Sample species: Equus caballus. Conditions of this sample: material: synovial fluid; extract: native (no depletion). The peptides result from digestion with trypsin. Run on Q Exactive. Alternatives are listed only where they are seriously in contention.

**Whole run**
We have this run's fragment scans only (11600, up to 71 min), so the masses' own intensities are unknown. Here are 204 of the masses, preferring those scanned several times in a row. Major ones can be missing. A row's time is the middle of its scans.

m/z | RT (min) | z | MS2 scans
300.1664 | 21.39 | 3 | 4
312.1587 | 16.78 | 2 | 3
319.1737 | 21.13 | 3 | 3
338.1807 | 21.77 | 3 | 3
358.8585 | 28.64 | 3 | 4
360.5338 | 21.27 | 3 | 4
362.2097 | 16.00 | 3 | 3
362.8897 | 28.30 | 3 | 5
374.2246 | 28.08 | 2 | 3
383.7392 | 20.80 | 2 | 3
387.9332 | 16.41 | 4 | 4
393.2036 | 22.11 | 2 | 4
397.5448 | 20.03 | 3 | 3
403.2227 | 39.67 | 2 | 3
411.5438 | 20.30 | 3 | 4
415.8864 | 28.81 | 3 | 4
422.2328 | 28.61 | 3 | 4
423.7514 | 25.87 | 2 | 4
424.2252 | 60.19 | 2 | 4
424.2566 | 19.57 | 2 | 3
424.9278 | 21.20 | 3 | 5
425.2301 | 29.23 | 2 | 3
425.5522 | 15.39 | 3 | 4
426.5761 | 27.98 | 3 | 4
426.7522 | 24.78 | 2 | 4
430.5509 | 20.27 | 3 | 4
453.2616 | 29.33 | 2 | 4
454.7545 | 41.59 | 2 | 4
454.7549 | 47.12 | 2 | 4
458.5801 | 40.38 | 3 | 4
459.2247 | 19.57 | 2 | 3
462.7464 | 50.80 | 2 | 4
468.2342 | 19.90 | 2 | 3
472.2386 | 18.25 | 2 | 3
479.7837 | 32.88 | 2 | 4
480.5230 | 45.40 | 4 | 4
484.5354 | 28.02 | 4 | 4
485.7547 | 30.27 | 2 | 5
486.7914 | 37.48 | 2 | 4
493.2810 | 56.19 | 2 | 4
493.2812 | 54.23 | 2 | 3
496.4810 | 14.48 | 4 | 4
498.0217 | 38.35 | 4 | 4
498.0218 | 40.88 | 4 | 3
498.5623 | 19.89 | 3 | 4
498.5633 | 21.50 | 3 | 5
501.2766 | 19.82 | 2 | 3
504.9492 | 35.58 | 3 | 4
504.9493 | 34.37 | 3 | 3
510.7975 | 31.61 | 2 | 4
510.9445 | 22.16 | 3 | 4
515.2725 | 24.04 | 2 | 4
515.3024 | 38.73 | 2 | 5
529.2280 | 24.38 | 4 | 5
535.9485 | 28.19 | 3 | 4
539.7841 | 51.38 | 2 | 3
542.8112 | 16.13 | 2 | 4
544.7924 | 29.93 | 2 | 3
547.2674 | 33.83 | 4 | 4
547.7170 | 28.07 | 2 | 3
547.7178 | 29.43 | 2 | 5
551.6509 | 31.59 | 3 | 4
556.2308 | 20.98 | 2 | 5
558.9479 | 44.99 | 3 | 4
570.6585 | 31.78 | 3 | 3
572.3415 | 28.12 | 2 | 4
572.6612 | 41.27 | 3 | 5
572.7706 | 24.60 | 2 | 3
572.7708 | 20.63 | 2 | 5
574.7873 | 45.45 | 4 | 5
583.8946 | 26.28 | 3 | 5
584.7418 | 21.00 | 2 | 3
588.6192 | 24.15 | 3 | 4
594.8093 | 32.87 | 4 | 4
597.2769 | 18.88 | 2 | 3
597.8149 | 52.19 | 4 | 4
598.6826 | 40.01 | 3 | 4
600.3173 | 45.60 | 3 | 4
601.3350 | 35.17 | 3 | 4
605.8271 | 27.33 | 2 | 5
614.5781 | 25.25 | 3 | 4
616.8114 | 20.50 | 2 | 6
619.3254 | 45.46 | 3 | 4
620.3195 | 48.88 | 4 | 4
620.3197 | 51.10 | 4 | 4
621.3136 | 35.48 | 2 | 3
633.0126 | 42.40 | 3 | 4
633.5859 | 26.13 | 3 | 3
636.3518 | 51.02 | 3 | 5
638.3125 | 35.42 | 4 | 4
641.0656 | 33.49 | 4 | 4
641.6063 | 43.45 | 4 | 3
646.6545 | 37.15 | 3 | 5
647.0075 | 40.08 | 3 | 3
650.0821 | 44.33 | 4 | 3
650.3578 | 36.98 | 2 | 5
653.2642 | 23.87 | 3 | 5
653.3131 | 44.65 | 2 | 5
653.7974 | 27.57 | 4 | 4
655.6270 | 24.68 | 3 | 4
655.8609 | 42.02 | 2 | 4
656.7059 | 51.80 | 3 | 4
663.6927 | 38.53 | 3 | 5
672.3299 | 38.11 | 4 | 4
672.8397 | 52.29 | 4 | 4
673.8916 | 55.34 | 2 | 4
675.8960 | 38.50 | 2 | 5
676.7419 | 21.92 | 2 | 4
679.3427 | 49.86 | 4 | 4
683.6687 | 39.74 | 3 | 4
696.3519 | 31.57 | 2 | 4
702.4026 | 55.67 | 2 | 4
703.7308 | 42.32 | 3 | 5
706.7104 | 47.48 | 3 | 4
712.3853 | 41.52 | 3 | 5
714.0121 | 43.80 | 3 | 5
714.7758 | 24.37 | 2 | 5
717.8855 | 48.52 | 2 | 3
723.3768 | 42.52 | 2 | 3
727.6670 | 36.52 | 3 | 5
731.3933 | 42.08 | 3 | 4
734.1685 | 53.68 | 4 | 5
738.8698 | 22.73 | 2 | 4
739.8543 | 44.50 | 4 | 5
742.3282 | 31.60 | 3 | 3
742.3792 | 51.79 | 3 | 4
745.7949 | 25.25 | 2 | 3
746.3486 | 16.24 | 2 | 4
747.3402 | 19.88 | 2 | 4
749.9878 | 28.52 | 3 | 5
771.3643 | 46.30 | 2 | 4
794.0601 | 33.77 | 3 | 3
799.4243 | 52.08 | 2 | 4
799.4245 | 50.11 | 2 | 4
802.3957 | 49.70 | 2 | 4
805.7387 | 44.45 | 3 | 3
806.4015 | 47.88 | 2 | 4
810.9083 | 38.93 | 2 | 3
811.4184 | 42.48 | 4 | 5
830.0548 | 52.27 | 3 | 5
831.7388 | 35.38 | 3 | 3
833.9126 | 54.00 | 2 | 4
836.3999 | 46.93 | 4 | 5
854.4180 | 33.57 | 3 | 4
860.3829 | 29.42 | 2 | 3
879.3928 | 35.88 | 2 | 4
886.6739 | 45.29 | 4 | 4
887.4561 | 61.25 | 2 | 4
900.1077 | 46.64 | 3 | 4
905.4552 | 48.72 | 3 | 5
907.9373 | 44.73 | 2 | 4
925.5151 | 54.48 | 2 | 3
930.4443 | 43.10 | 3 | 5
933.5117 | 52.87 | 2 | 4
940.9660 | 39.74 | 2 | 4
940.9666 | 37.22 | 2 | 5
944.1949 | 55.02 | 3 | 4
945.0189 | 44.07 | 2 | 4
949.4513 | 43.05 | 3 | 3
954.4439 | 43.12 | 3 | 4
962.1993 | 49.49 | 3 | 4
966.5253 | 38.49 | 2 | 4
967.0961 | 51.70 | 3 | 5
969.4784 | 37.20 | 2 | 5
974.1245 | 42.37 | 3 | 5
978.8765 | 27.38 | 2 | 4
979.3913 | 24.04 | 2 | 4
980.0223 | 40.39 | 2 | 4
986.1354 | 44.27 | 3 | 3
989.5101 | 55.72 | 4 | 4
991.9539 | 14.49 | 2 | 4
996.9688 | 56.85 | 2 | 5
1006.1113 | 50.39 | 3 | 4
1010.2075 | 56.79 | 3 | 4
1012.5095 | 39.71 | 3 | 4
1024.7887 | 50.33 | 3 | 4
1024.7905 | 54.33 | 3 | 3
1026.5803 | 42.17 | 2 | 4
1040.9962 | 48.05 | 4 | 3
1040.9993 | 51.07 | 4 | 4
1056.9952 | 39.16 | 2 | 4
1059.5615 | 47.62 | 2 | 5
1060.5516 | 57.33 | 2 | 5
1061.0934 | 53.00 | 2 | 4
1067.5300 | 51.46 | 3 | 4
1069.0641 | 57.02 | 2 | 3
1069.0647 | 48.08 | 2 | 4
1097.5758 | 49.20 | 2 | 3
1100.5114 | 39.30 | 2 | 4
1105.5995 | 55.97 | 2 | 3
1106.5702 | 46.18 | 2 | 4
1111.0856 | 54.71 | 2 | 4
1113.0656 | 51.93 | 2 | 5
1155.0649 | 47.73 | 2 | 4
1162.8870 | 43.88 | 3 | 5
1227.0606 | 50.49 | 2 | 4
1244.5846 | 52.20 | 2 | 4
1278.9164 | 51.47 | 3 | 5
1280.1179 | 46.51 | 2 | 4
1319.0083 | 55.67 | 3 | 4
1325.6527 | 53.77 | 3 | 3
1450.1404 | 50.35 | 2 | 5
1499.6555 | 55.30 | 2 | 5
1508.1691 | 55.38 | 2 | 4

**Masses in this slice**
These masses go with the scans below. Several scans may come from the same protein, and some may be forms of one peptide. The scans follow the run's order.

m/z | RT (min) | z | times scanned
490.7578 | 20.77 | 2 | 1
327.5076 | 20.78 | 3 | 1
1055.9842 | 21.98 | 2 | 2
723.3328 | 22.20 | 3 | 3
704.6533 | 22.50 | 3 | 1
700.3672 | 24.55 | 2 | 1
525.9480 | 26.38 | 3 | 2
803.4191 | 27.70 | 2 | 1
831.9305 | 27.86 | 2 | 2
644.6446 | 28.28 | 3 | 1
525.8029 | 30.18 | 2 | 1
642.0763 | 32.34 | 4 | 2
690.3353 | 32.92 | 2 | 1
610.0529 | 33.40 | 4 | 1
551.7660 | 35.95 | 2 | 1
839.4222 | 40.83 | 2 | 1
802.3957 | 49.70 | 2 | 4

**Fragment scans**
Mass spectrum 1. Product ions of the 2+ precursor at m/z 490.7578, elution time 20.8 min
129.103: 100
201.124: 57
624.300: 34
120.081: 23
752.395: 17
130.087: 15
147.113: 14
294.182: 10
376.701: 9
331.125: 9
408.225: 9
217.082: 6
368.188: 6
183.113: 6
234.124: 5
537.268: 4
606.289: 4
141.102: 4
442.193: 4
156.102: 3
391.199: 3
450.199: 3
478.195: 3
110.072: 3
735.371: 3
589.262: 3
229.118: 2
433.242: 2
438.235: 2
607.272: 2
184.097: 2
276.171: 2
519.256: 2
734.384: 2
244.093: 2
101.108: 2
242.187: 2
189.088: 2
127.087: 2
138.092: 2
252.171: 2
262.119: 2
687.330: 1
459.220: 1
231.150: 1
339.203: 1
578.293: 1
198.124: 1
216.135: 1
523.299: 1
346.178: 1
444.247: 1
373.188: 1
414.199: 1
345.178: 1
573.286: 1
Fragment ions: 129.10 -> y1-H2O; 201.12 -> a2; 624.30 -> y5; 120.08 -> F immonium; 752.40 -> y6; 130.09 -> y1-NH3; 147.11 -> y1; 294.18 -> y2; 376.70 -> y6(2+); 331.13 -> int. SEN; 408.23 -> y3; 217.08 -> int. SE; 368.19 -> y6-NH3(2+); 234.12 -> int. NF-CO; 537.27 -> y4; 606.29 -> y5-H2O; 391.20 -> y3-NH3; 478.20 -> int. SENF; 735.37 -> y6-NH3; 229.12 -> b2; 433.24 -> y7(2+); 607.27 -> y5-NH3; 276.17 -> y2-H2O; 519.26 -> y4-H2O; 734.38 -> y6-H2O; 244.09 -> int. EN; 101.11 -> K immonium; 242.19 -> int. LK; 189.09 -> int. SE-CO; 262.12 -> int. NF; 687.33 -> b6; 459.22 -> int. KSEN; 339.20 -> b3-H2O; 198.12 -> int. KS-H2O; 216.14 -> int. KS; 444.25 -> b4; 345.18 -> int. KSE; 573.29 -> b5
Best hit: DLKSENFK [0.99]

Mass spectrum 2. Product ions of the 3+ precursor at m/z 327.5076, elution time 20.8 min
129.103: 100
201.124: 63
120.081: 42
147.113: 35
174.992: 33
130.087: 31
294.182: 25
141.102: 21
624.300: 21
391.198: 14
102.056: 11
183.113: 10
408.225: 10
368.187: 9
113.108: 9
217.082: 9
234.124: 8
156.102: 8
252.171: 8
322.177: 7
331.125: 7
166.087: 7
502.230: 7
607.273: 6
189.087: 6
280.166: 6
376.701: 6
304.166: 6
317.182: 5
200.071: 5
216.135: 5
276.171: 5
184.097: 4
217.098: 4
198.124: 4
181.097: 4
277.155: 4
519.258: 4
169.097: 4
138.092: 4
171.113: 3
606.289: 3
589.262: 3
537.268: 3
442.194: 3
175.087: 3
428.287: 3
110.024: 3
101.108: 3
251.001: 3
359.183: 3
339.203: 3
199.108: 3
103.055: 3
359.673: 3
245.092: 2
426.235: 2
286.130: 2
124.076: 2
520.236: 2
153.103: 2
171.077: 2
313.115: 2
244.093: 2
Same neutral mass as scan 1, in a different charge state and at about the same time. Shared peaks include that scan's y1, y2, y3, y4, y5 and y6(2+).
Fragment ions: 129.10 -> y1-H2O; 201.12 -> a2; 120.08 -> F immonium; 147.11 -> y1; 130.09 -> y1-NH3; 294.18 -> y2; 624.30 -> y5; 391.20 -> y3-NH3; 102.06 -> E immonium; 408.23 -> y3; 368.19 -> y6-NH3(2+); 217.08 -> int. SE; 331.13 -> int. SEN; 607.27 -> y5-NH3; 189.09 -> int. SE-CO; 376.70 -> y6(2+); 216.14 -> int. KS; 276.17 -> y2-H2O; 198.12 -> int. KS-H2O; 277.16 -> y2-NH3; 519.26 -> y4-H2O; 606.29 -> y5-H2O; 537.27 -> y4; 101.11 -> K immonium; 339.20 -> b3-H2O; 426.24 -> b4-H2O; 520.24 -> y4-NH3; 313.12 -> int. SEN-H2O; 244.09 -> int. EN
Best hit: DLKSENFK [0.99]

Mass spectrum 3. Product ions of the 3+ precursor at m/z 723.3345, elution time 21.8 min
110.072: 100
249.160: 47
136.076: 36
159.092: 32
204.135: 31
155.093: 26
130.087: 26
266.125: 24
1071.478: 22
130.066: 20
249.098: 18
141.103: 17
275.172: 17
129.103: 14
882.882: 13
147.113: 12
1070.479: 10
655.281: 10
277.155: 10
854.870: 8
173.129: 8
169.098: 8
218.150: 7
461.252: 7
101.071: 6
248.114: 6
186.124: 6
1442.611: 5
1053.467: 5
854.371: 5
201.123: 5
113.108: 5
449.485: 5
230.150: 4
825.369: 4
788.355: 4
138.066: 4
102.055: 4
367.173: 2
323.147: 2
Fragment ions: 110.07 -> H immonium; 159.09 -> W immonium; 130.09 -> y1-NH3; 266.13 -> b2; 249.10 -> b2-NH3; 129.10 -> y1-H2O; 882.88 -> b15(2+); 147.11 -> y1; 218.15 -> y2; 101.07 -> Q immonium; 248.11 -> b2-H2O; 1053.47 -> b9; 201.12 -> y2-NH3; 825.37 -> b14(2+); 788.36 -> y6; 102.06 -> E immonium; 367.17 -> b3
Best hit: HQTVEQNTDGRNPD(cam)DWAK [0.30]

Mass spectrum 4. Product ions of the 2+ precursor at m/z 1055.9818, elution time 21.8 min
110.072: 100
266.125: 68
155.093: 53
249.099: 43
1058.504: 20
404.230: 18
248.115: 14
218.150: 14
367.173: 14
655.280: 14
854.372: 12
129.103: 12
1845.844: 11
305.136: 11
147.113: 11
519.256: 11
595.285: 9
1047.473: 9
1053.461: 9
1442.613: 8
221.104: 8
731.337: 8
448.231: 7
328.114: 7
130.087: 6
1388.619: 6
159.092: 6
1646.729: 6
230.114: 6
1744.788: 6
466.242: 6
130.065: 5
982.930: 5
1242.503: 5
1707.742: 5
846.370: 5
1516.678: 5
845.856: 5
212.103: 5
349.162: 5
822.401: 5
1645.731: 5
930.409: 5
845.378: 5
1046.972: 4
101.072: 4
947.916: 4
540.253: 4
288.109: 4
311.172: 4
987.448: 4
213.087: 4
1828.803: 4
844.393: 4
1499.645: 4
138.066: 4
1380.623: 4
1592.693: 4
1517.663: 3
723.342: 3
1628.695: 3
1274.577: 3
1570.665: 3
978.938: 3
Fragment ions: 110.07 -> H immonium; 266.13 -> b2; 249.10 -> b2-NH3; 1058.50 -> y9; 404.23 -> y3; 248.12 -> b2-H2O; 218.15 -> y2; 367.17 -> b3; 854.37 -> b15(2+); 129.10 -> y1-H2O; 1845.84 -> y16; 147.11 -> y1; 519.26 -> y4; 595.29 -> b5; 1047.47 -> precursor-NH3(2+); 1053.46 -> b9; 731.34 -> y6; 448.23 -> b4-H2O; 328.11 -> int. PDD; 130.09 -> y1-NH3; 1388.62 -> y12; 159.09 -> W immonium; 1646.73 -> y14 isotope; 230.11 -> int. QT; 1744.79 -> y15; 466.24 -> b4; 982.93 -> b17(2+); 1707.74 -> b15; 1516.68 -> y13; 845.86 -> b15-NH3(2+); 212.10 -> int. NP; 349.16 -> b3-H2O; 1645.73 -> y14; 845.38 -> y7; 1046.97 -> precursor-H2O(2+); 101.07 -> Q immonium; 987.45 -> y17(2+); 213.09 -> int. PD; 1828.80 -> y16-NH3; 1499.65 -> y13-NH3; 1380.62 -> b12; 1592.69 -> b14; 723.34 -> b6; 1628.70 -> y14-NH3; 1274.58 -> y11; 978.94 -> y17-NH3(2+)
Best hit: HQTVEQNTDGRNPDDWAK [0.99]

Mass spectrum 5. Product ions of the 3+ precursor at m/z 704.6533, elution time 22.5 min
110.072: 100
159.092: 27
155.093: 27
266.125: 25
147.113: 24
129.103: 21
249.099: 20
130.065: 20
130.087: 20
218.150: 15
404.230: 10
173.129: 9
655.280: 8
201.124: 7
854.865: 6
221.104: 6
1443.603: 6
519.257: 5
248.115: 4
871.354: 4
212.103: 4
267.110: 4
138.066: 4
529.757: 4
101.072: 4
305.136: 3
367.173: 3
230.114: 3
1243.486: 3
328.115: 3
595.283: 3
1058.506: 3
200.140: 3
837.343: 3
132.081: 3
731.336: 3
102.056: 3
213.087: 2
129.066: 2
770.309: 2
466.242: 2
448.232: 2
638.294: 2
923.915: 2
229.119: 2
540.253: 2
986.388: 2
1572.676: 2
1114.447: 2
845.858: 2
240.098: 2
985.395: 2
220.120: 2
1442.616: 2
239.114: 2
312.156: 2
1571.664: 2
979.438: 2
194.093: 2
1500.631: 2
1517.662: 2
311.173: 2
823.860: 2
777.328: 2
Against scan 4, this peptide measures about 0.99 Da heavier. The peaks in common include scan 4's b4, b5, y1, y2, y3, y4, y6 and y9. Moved by the same mass, divided by the ion's charge: that scan's b15(2+) to 854.87, y13 to 1517.66.
Fragment ions: 110.07 -> H immonium; 159.09 -> W immonium; 266.13 -> b2; 147.11 -> y1; 129.10 -> y1-H2O; 249.10 -> b2-NH3; 130.09 -> y1-NH3; 218.15 -> y2; 404.23 -> y3; 201.12 -> y2-NH3; 854.87 -> b15(2+); 519.26 -> y4; 248.12 -> b2-H2O; 212.10 -> int. NP; 529.76 -> y9(2+); 101.07 -> Q immonium; 367.17 -> b3; 230.11 -> int. QT; 328.12 -> int. PDD; 595.28 -> b5; 1058.51 -> y9; 200.14 -> y2-H2O; 731.34 -> y6; 102.06 -> E immonium; 213.09 -> int. PD; 466.24 -> b4; 448.23 -> b4-H2O; 923.92 -> y16(2+); 229.12 -> int. VE; 845.86 -> b15-H2O(2+); 979.44 -> y17-NH3(2+); 1500.63 -> y13-NH3; 1517.66 -> y13; 823.86 -> y14(2+)
Best hit: HQTVEQN(deam)TDGRNPDDWAK [0.60] or HQTVEQ(deam)NTDGRNPDDWAK [0.25]
The fragments leave the site open.

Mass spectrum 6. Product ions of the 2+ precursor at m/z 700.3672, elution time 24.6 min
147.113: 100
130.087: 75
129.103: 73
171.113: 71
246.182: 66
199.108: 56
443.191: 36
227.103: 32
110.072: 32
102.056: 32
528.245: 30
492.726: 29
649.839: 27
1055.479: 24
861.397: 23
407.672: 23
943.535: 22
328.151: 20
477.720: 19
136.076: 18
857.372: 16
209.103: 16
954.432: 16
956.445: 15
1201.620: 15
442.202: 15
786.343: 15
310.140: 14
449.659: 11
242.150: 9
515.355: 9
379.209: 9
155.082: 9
Fragment ions: 147.11 -> y1; 130.09 -> y1-NH3; 129.10 -> y1-H2O; 171.11 -> a2; 246.18 -> y2; 199.11 -> b2; 443.19 -> b8(2+); 227.10 -> int. PE; 110.07 -> H immonium; 102.06 -> E immonium; 528.25 -> b10(2+); 492.73 -> b9(2+); 649.84 -> y12(2+); 1055.48 -> b10; 407.67 -> b7(2+); 943.54 -> y9; 328.15 -> b3; 136.08 -> Y immonium; 209.10 -> int. HA; 1201.62 -> y11; 310.14 -> b3-H2O; 242.15 -> int. AVA; 515.36 -> y5; 379.21 -> int. HAVA
Best hit: TPEEGYHAVAVVK [0.99]

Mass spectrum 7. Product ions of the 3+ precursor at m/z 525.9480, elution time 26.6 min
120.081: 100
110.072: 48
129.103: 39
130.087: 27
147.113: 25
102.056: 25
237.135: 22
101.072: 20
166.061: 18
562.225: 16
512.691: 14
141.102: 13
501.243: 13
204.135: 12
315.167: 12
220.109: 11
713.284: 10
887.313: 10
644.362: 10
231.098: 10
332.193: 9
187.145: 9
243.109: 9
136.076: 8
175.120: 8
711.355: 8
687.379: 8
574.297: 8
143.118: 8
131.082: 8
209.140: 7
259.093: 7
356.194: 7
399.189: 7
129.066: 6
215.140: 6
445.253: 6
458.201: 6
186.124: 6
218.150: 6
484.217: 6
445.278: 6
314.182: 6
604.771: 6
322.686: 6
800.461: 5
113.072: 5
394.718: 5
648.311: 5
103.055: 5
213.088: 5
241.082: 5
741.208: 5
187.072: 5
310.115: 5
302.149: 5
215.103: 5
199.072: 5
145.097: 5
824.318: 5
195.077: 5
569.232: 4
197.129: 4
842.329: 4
Fragment ions: 120.08 -> F immonium; 129.10 -> y1-H2O; 130.09 -> y1-NH3; 147.11 -> y1; 101.07 -> Q immonium; 501.24 -> b4; 204.14 -> y2; 315.17 -> y3-NH3; 332.19 -> y3; 687.38 -> y6; 356.19 -> int. QLN; 186.12 -> b1; 484.22 -> b4-NH3; 445.28 -> y4; 314.18 -> y3-H2O; 800.46 -> y7; 648.31 -> b5
Best hit: (cam)-KNSNFQLNQLQGK [0.65] or K(cam)NSNFQLNQLQGK [0.15]
The fragments leave the site open.

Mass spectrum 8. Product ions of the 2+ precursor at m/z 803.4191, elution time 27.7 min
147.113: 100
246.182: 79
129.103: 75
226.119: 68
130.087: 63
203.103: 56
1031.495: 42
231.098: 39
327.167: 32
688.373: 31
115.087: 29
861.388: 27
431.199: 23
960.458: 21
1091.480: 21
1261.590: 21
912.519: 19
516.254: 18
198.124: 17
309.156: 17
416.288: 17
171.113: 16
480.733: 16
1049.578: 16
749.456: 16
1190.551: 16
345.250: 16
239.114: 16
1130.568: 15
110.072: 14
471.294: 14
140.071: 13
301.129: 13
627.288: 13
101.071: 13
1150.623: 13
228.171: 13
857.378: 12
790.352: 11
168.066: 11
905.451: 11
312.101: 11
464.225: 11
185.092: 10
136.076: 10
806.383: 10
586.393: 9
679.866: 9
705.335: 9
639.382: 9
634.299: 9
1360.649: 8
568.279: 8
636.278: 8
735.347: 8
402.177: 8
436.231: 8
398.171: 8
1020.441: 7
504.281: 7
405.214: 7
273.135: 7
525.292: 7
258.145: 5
Fragment ions: 147.11 -> y1; 246.18 -> y2; 129.10 -> y1-H2O; 226.12 -> int. PQ; 130.09 -> y1-NH3; 203.10 -> a2; 231.10 -> b2; 327.17 -> int. PQT; 688.37 -> y12(2+); 1091.48 -> b9; 1261.59 -> b11; 912.52 -> y8; 198.12 -> int. PQ-CO; 309.16 -> int. PQT-H2O; 416.29 -> y4; 171.11 -> int. AV; 1049.58 -> y9; 749.46 -> y7; 1190.55 -> b10; 345.25 -> y3; 239.11 -> int. TH; 110.07 -> H immonium; 301.13 -> int. HY; 627.29 -> int. PQTHY; 101.07 -> Q immonium; 1150.62 -> y10; 228.17 -> y2-H2O; 857.38 -> b7; 790.35 -> int. PQTHYY; 464.23 -> int. PQTH; 136.08 -> Y immonium; 586.39 -> y6; 679.87 -> y12-NH3(2+); 1360.65 -> b12; 402.18 -> int. THY; 398.17 -> int. YYA; 1020.44 -> b8; 405.21 -> int. YAVA; 273.14 -> int. HY-CO; 525.29 -> y9(2+)
Best hit: TEPQTHYYAVAVVK [0.99]

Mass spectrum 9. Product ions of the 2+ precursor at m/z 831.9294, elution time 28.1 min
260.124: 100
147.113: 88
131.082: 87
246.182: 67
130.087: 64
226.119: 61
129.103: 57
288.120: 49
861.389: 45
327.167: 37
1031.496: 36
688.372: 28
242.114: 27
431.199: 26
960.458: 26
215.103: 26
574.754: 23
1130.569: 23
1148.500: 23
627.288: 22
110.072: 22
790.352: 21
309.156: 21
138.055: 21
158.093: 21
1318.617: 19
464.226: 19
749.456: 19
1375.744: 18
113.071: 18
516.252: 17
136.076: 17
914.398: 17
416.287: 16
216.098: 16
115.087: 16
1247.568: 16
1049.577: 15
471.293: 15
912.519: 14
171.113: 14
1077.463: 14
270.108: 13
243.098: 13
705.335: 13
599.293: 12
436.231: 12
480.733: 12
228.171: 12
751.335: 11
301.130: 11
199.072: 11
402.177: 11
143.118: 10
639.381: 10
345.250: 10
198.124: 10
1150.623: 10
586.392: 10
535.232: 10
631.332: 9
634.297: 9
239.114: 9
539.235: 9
Fragment ions: 260.12 -> a2; 147.11 -> y1; 131.08 -> a1; 246.18 -> y2; 130.09 -> y1-NH3; 226.12 -> int. PQ; 129.10 -> y1-H2O; 288.12 -> b2; 327.17 -> int. PQT; 688.37 -> y12(2+); 574.75 -> b9(2+); 1148.50 -> b9; 627.29 -> int. PQTHY; 110.07 -> H immonium; 790.35 -> int. PQTHYY; 309.16 -> int. PQT-H2O; 1318.62 -> b11; 464.23 -> int. PQTH; 749.46 -> y7; 1375.74 -> y12; 136.08 -> Y immonium; 914.40 -> b7; 416.29 -> y4; 1247.57 -> b10; 1049.58 -> y9; 912.52 -> y8; 171.11 -> int. AV; 1077.46 -> b8; 270.11 -> b2-H2O; 228.17 -> y2-H2O; 751.34 -> b6; 301.13 -> int. HY; 402.18 -> int. THY; 143.12 -> int. AV-CO; 345.25 -> y3; 198.12 -> int. PQ-CO; 1150.62 -> y10; 586.39 -> y6; 535.23 -> int. HYYA; 631.33 -> y11-NH3(2+); 239.11 -> int. TH; 539.24 -> b8(2+)
Best hit: (cam)-TEPQTHYYAVAVVK [0.40] or TE(cam)PQTHYYAVAVVK [0.30]
The fragments leave the site open.

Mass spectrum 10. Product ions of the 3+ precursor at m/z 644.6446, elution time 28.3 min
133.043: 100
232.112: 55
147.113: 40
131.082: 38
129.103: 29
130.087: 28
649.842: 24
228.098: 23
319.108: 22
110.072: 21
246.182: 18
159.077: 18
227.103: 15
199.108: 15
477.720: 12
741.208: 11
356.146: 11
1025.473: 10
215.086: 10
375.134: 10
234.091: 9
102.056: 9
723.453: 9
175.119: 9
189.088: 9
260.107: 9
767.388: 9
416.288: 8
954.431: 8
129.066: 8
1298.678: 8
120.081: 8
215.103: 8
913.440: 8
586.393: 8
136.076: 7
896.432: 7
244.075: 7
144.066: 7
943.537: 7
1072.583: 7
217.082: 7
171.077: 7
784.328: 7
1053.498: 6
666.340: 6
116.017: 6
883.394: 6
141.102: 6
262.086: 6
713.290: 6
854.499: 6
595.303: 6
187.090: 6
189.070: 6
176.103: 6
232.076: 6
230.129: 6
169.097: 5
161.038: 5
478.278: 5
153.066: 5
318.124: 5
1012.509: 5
Relative to scan 6, this peptide measures about 532.19 Da heavier. Shared peaks include that scan's y1, y2, y9 and y12(2+).
Fragment ions: 133.04 -> C(cam) immonium; 147.11 -> y1; 131.08 -> a2; 129.10 -> y1-H2O; 130.09 -> y1-NH3; 649.84 -> y12(2+); 319.11 -> b3; 110.07 -> H immonium; 246.18 -> y2; 159.08 -> b2; 356.15 -> int. PEE; 375.13 -> int. C(cam)VD; 102.06 -> E immonium; 723.45 -> y7; 416.29 -> y4; 1298.68 -> y12; 586.39 -> y6; 136.08 -> Y immonium; 943.54 -> y9; 1072.58 -> y10; 713.29 -> b7-H2O
Best hit: SAC(cam)VDTPEEGYHAVAVVK [0.99]

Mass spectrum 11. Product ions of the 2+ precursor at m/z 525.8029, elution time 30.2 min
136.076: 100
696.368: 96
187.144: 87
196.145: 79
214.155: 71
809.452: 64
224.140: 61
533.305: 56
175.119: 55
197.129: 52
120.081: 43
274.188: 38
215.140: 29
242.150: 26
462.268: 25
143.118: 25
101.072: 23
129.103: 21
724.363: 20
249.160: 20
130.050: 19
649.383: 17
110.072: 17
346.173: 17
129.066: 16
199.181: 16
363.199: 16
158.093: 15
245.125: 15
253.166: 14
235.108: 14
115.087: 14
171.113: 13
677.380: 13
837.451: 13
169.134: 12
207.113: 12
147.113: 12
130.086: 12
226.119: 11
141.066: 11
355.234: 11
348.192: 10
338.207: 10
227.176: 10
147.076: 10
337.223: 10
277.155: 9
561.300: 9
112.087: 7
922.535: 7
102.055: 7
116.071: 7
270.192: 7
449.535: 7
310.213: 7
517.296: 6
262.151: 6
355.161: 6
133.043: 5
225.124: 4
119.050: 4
Fragment ions: 136.08 -> Y immonium; 696.37 -> y6; 214.16 -> a2; 809.45 -> y7; 224.14 -> b2-H2O; 533.31 -> y5; 242.15 -> b2; 101.07 -> a1; 129.10 -> y1-H2O; 147.11 -> y1; 130.09 -> y1-NH3; 355.23 -> b3; 338.21 -> b3-NH3; 337.22 -> b3-H2O; 922.54 -> y8; 225.12 -> b2-NH3
Best hit: QLIYNKGSK [0.99]

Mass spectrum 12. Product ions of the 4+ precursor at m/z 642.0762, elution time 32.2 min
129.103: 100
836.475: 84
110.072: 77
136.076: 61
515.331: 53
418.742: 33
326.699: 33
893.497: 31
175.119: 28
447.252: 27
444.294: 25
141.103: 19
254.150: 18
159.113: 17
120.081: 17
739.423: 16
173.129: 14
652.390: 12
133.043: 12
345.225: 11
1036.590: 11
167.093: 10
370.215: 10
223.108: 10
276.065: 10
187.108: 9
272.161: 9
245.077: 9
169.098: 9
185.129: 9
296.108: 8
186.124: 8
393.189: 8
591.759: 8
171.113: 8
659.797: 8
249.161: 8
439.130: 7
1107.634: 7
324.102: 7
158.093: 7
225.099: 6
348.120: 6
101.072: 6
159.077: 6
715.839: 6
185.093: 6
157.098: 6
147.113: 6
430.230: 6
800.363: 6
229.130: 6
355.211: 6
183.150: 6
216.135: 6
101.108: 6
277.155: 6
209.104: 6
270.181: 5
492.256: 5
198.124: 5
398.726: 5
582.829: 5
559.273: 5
Fragment ions: 836.48 -> y8; 110.07 -> H immonium; 136.08 -> Y immonium; 515.33 -> y5; 418.74 -> y8(2+); 326.70 -> y6(2+); 175.12 -> y1; 444.29 -> y4; 254.15 -> int. LAS-H2O; 159.11 -> int. SV-CO; 739.42 -> y7; 652.39 -> y6; 133.04 -> C(cam) immonium; 345.23 -> y3; 1036.59 -> y10; 370.22 -> y7(2+); 276.07 -> int. DC(cam); 187.11 -> int. SV; 272.16 -> int. LAS; 245.08 -> int. DE; 169.10 -> int. SV-H2O; 185.13 -> int. LA; 296.11 -> int. C(cam)Y-CO; 393.19 -> int. PSHA; 591.76 -> b9(2+); 171.11 -> int. AV; 249.16 -> int. YL-CO; 439.13 -> int. DC(cam)Y; 1107.63 -> y11; 324.10 -> int. C(cam)Y; 158.09 -> y1-NH3; 225.10 -> int. SH; 159.08 -> int. AS; 185.09 -> int. PS; 157.10 -> int. PS-CO; 430.23 -> b4; 229.13 -> y2-NH3; 216.14 -> b2; 101.11 -> a1; 277.16 -> int. YL; 209.10 -> int. HA; 270.18 -> int. AVV; 492.26 -> int. PSHAV; 198.12 -> b2-H2O; 559.27 -> b5
Best hit: KSVDEYK(cam)DC(cam)YLASIPSHAVVAR [0.45] or KSVDEYKD(cam)C(cam)YLASIPSHAVVAR [0.25]
The fragments leave the site open.

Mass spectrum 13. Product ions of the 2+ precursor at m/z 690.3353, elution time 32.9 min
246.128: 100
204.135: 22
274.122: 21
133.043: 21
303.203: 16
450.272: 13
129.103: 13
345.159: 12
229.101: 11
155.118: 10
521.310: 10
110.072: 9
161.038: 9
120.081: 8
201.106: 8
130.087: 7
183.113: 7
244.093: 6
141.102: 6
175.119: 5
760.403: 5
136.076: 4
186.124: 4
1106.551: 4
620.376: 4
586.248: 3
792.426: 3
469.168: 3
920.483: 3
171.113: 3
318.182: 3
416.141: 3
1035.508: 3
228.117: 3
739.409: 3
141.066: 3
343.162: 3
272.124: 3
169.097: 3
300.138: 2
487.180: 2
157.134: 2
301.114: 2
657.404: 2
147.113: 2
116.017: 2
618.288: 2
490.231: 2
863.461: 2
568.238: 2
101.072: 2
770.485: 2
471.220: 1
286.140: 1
Fragment ions: none
Best hit: unidentified

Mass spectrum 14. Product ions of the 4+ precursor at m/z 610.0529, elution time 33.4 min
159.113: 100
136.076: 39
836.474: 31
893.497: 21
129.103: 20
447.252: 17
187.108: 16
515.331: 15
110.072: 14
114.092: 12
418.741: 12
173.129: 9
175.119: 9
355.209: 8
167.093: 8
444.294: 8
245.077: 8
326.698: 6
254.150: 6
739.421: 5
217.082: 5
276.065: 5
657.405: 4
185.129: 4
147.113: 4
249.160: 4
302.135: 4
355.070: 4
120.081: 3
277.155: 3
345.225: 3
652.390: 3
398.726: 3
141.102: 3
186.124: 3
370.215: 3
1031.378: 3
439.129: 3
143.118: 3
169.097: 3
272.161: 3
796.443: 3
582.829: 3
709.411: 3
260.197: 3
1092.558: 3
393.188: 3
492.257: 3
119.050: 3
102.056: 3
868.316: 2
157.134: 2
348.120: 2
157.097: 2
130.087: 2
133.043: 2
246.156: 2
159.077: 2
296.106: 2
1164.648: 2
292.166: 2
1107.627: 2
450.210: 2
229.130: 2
Fragment ions: 159.11 -> a2; 136.08 -> Y immonium; 893.50 -> y8; 447.25 -> y8(2+); 187.11 -> b2; 515.33 -> y5; 110.07 -> H immonium; 175.12 -> y1; 355.21 -> y6(2+); 444.29 -> y4; 245.08 -> int. DE; 254.15 -> int. LAS-H2O; 217.08 -> int. DE-CO; 276.07 -> int. DC(cam); 185.13 -> int. LA; 249.16 -> int. YL-CO; 302.14 -> b3; 277.16 -> int. YL; 345.23 -> y3; 398.73 -> y7(2+); 439.13 -> int. DC(cam)Y; 169.10 -> b2-H2O; 272.16 -> int. LAS; 796.44 -> y7; 582.83 -> y11(2+); 709.41 -> y6; 492.26 -> int. IPSH(cam); 102.06 -> E immonium; 157.13 -> int. LA-CO; 133.04 -> C(cam) immonium; 246.16 -> y2; 159.08 -> int. AS; 1164.65 -> y11; 292.17 -> int. YK; 450.21 -> int. PSH(cam)A; 229.13 -> y2-NH3
Best hit: SVDEYKDC(cam)YLASIPSH(cam)AVVAR [0.65]

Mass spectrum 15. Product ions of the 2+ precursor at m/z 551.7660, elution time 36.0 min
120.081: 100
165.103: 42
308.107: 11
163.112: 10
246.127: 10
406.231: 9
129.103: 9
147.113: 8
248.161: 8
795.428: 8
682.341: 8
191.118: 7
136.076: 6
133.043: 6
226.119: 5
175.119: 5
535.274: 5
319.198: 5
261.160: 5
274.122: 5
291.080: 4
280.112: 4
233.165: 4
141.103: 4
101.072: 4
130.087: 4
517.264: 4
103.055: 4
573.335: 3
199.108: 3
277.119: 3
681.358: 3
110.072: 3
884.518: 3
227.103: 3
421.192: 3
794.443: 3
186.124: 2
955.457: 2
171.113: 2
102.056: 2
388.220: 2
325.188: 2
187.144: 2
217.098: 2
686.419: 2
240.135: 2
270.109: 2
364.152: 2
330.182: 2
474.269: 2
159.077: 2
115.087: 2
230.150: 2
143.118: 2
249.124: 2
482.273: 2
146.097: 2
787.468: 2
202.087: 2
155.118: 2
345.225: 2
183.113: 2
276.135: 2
Fragment ions: 120.08 -> F immonium; 308.11 -> b2; 246.13 -> int. C(cam)L-CO; 406.23 -> y4; 129.10 -> y1-H2O; 147.11 -> y1; 248.16 -> y2; 795.43 -> y7; 682.34 -> y6; 133.04 -> C(cam) immonium; 535.27 -> y5; 319.20 -> y3; 261.16 -> int. LF; 274.12 -> int. C(cam)L; 280.11 -> a2; 233.17 -> int. LF-CO; 130.09 -> y1-NH3; 517.26 -> y5-H2O; 277.12 -> int. FQ(deam); 421.19 -> b3; 955.46 -> y8; 388.22 -> y4-H2O; 364.15 -> int. FQ(deam)S; 159.08 -> int. SA; 230.15 -> y2-H2O; 249.12 -> int. FQ(deam)-CO
Best hit: FC(cam)LFQ(deam)SATK [0.99]

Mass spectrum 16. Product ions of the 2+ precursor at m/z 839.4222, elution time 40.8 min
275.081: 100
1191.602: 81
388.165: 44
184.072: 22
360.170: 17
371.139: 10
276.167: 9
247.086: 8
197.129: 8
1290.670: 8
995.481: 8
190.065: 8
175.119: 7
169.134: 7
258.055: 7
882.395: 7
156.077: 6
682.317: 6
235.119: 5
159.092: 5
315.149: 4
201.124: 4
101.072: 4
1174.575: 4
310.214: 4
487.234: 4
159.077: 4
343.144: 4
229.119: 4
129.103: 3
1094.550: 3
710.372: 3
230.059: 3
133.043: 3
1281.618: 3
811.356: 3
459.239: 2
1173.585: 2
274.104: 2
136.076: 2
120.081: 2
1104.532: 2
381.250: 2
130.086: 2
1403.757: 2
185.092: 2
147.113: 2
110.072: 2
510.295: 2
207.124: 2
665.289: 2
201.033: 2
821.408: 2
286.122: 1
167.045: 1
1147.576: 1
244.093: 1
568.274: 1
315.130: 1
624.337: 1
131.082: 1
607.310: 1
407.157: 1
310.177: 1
Fragment ions: 275.08 -> b2; 1191.60 -> y10; 388.17 -> b3; 360.17 -> a3; 276.17 -> y2; 247.09 -> a2; 197.13 -> int. VP; 1290.67 -> y11; 995.48 -> y8; 190.07 -> a1; 175.12 -> y1; 169.13 -> int. VP-CO; 882.40 -> y7; 682.32 -> y5; 1174.58 -> y10-NH3; 310.21 -> int. LVP; 487.23 -> b4; 1094.55 -> y9; 133.04 -> C(cam) immonium; 811.36 -> y6; 459.24 -> a4; 1173.59 -> y10-H2O; 136.08 -> Y immonium; 381.25 -> int. PVLA; 1403.76 -> y12; 510.30 -> int. PVLAE; 665.29 -> y5-NH3; 244.09 -> int. EN; 568.27 -> y4; 315.13 -> int. AEN; 624.34 -> int. PVLAEN; 407.16 -> int. ENY
Best hit: (cam)-C(cam)GLVPVLAENYETR [0.75]

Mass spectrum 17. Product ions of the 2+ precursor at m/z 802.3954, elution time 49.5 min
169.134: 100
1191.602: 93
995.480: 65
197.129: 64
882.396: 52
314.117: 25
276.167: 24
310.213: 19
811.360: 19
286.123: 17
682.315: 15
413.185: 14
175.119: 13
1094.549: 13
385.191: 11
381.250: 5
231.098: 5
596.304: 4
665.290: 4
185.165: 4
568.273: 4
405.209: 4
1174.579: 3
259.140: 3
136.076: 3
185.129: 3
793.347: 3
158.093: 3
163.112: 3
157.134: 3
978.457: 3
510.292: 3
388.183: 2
Fragment ions: none
Best hit: not identified

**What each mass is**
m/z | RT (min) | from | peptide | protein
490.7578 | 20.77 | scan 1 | DLKSENFK | TF
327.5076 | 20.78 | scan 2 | DLKSENFK | TF
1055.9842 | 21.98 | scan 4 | HQTVEQNTDGRNPDDWAK | TF
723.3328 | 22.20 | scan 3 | HQTVEQNTDGRNPD(cam)DWAK (only a guess) | TF, if the peptide is right
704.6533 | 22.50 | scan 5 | HQTVEQN(deam)TDGRNPDDWAK (site uncertain) | TF
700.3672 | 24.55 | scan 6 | TPEEGYHAVAVVK | TF
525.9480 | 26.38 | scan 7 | (cam)-KNSNFQLNQLQGK (uncertain) | TF, if the peptide is right
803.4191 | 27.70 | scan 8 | TEPQTHYYAVAVVK | TF
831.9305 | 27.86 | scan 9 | (cam)-TEPQTHYYAVAVVK (only a guess) | TF, if the peptide is right
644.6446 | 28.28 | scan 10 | SAC(cam)VDTPEEGYHAVAVVK | TF
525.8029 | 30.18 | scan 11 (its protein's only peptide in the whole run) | QLIYNKGSK | Uncharacterized protein (A0A9L0R8A4) (rests on one peptide)
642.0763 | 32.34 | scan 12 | KSVDEYK(cam)DC(cam)YLASIPSHAVVAR (only a guess) | TF, if the peptide is right
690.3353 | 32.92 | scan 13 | unassigned | -
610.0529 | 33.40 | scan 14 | SVDEYKDC(cam)YLASIPSH(cam)AVVAR (uncertain) | TF, if the peptide is right
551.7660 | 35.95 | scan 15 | FC(cam)LFQ(deam)SATK | TF
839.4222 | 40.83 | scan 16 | (cam)-C(cam)GLVPVLAENYETR (uncertain) | TF, if the peptide is right
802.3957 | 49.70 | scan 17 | unassigned | -

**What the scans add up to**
- Scans 1, 2, 4, 5, 6, 8, 10 and 15: 6 peptides of Serotransferrin (TF, P27425). These scans cover residues 105-118, 439-456, 562-587 and 646-654 of its 706 residues. Scans 3, 7, 9, 12, 14 and 16 may belong here too.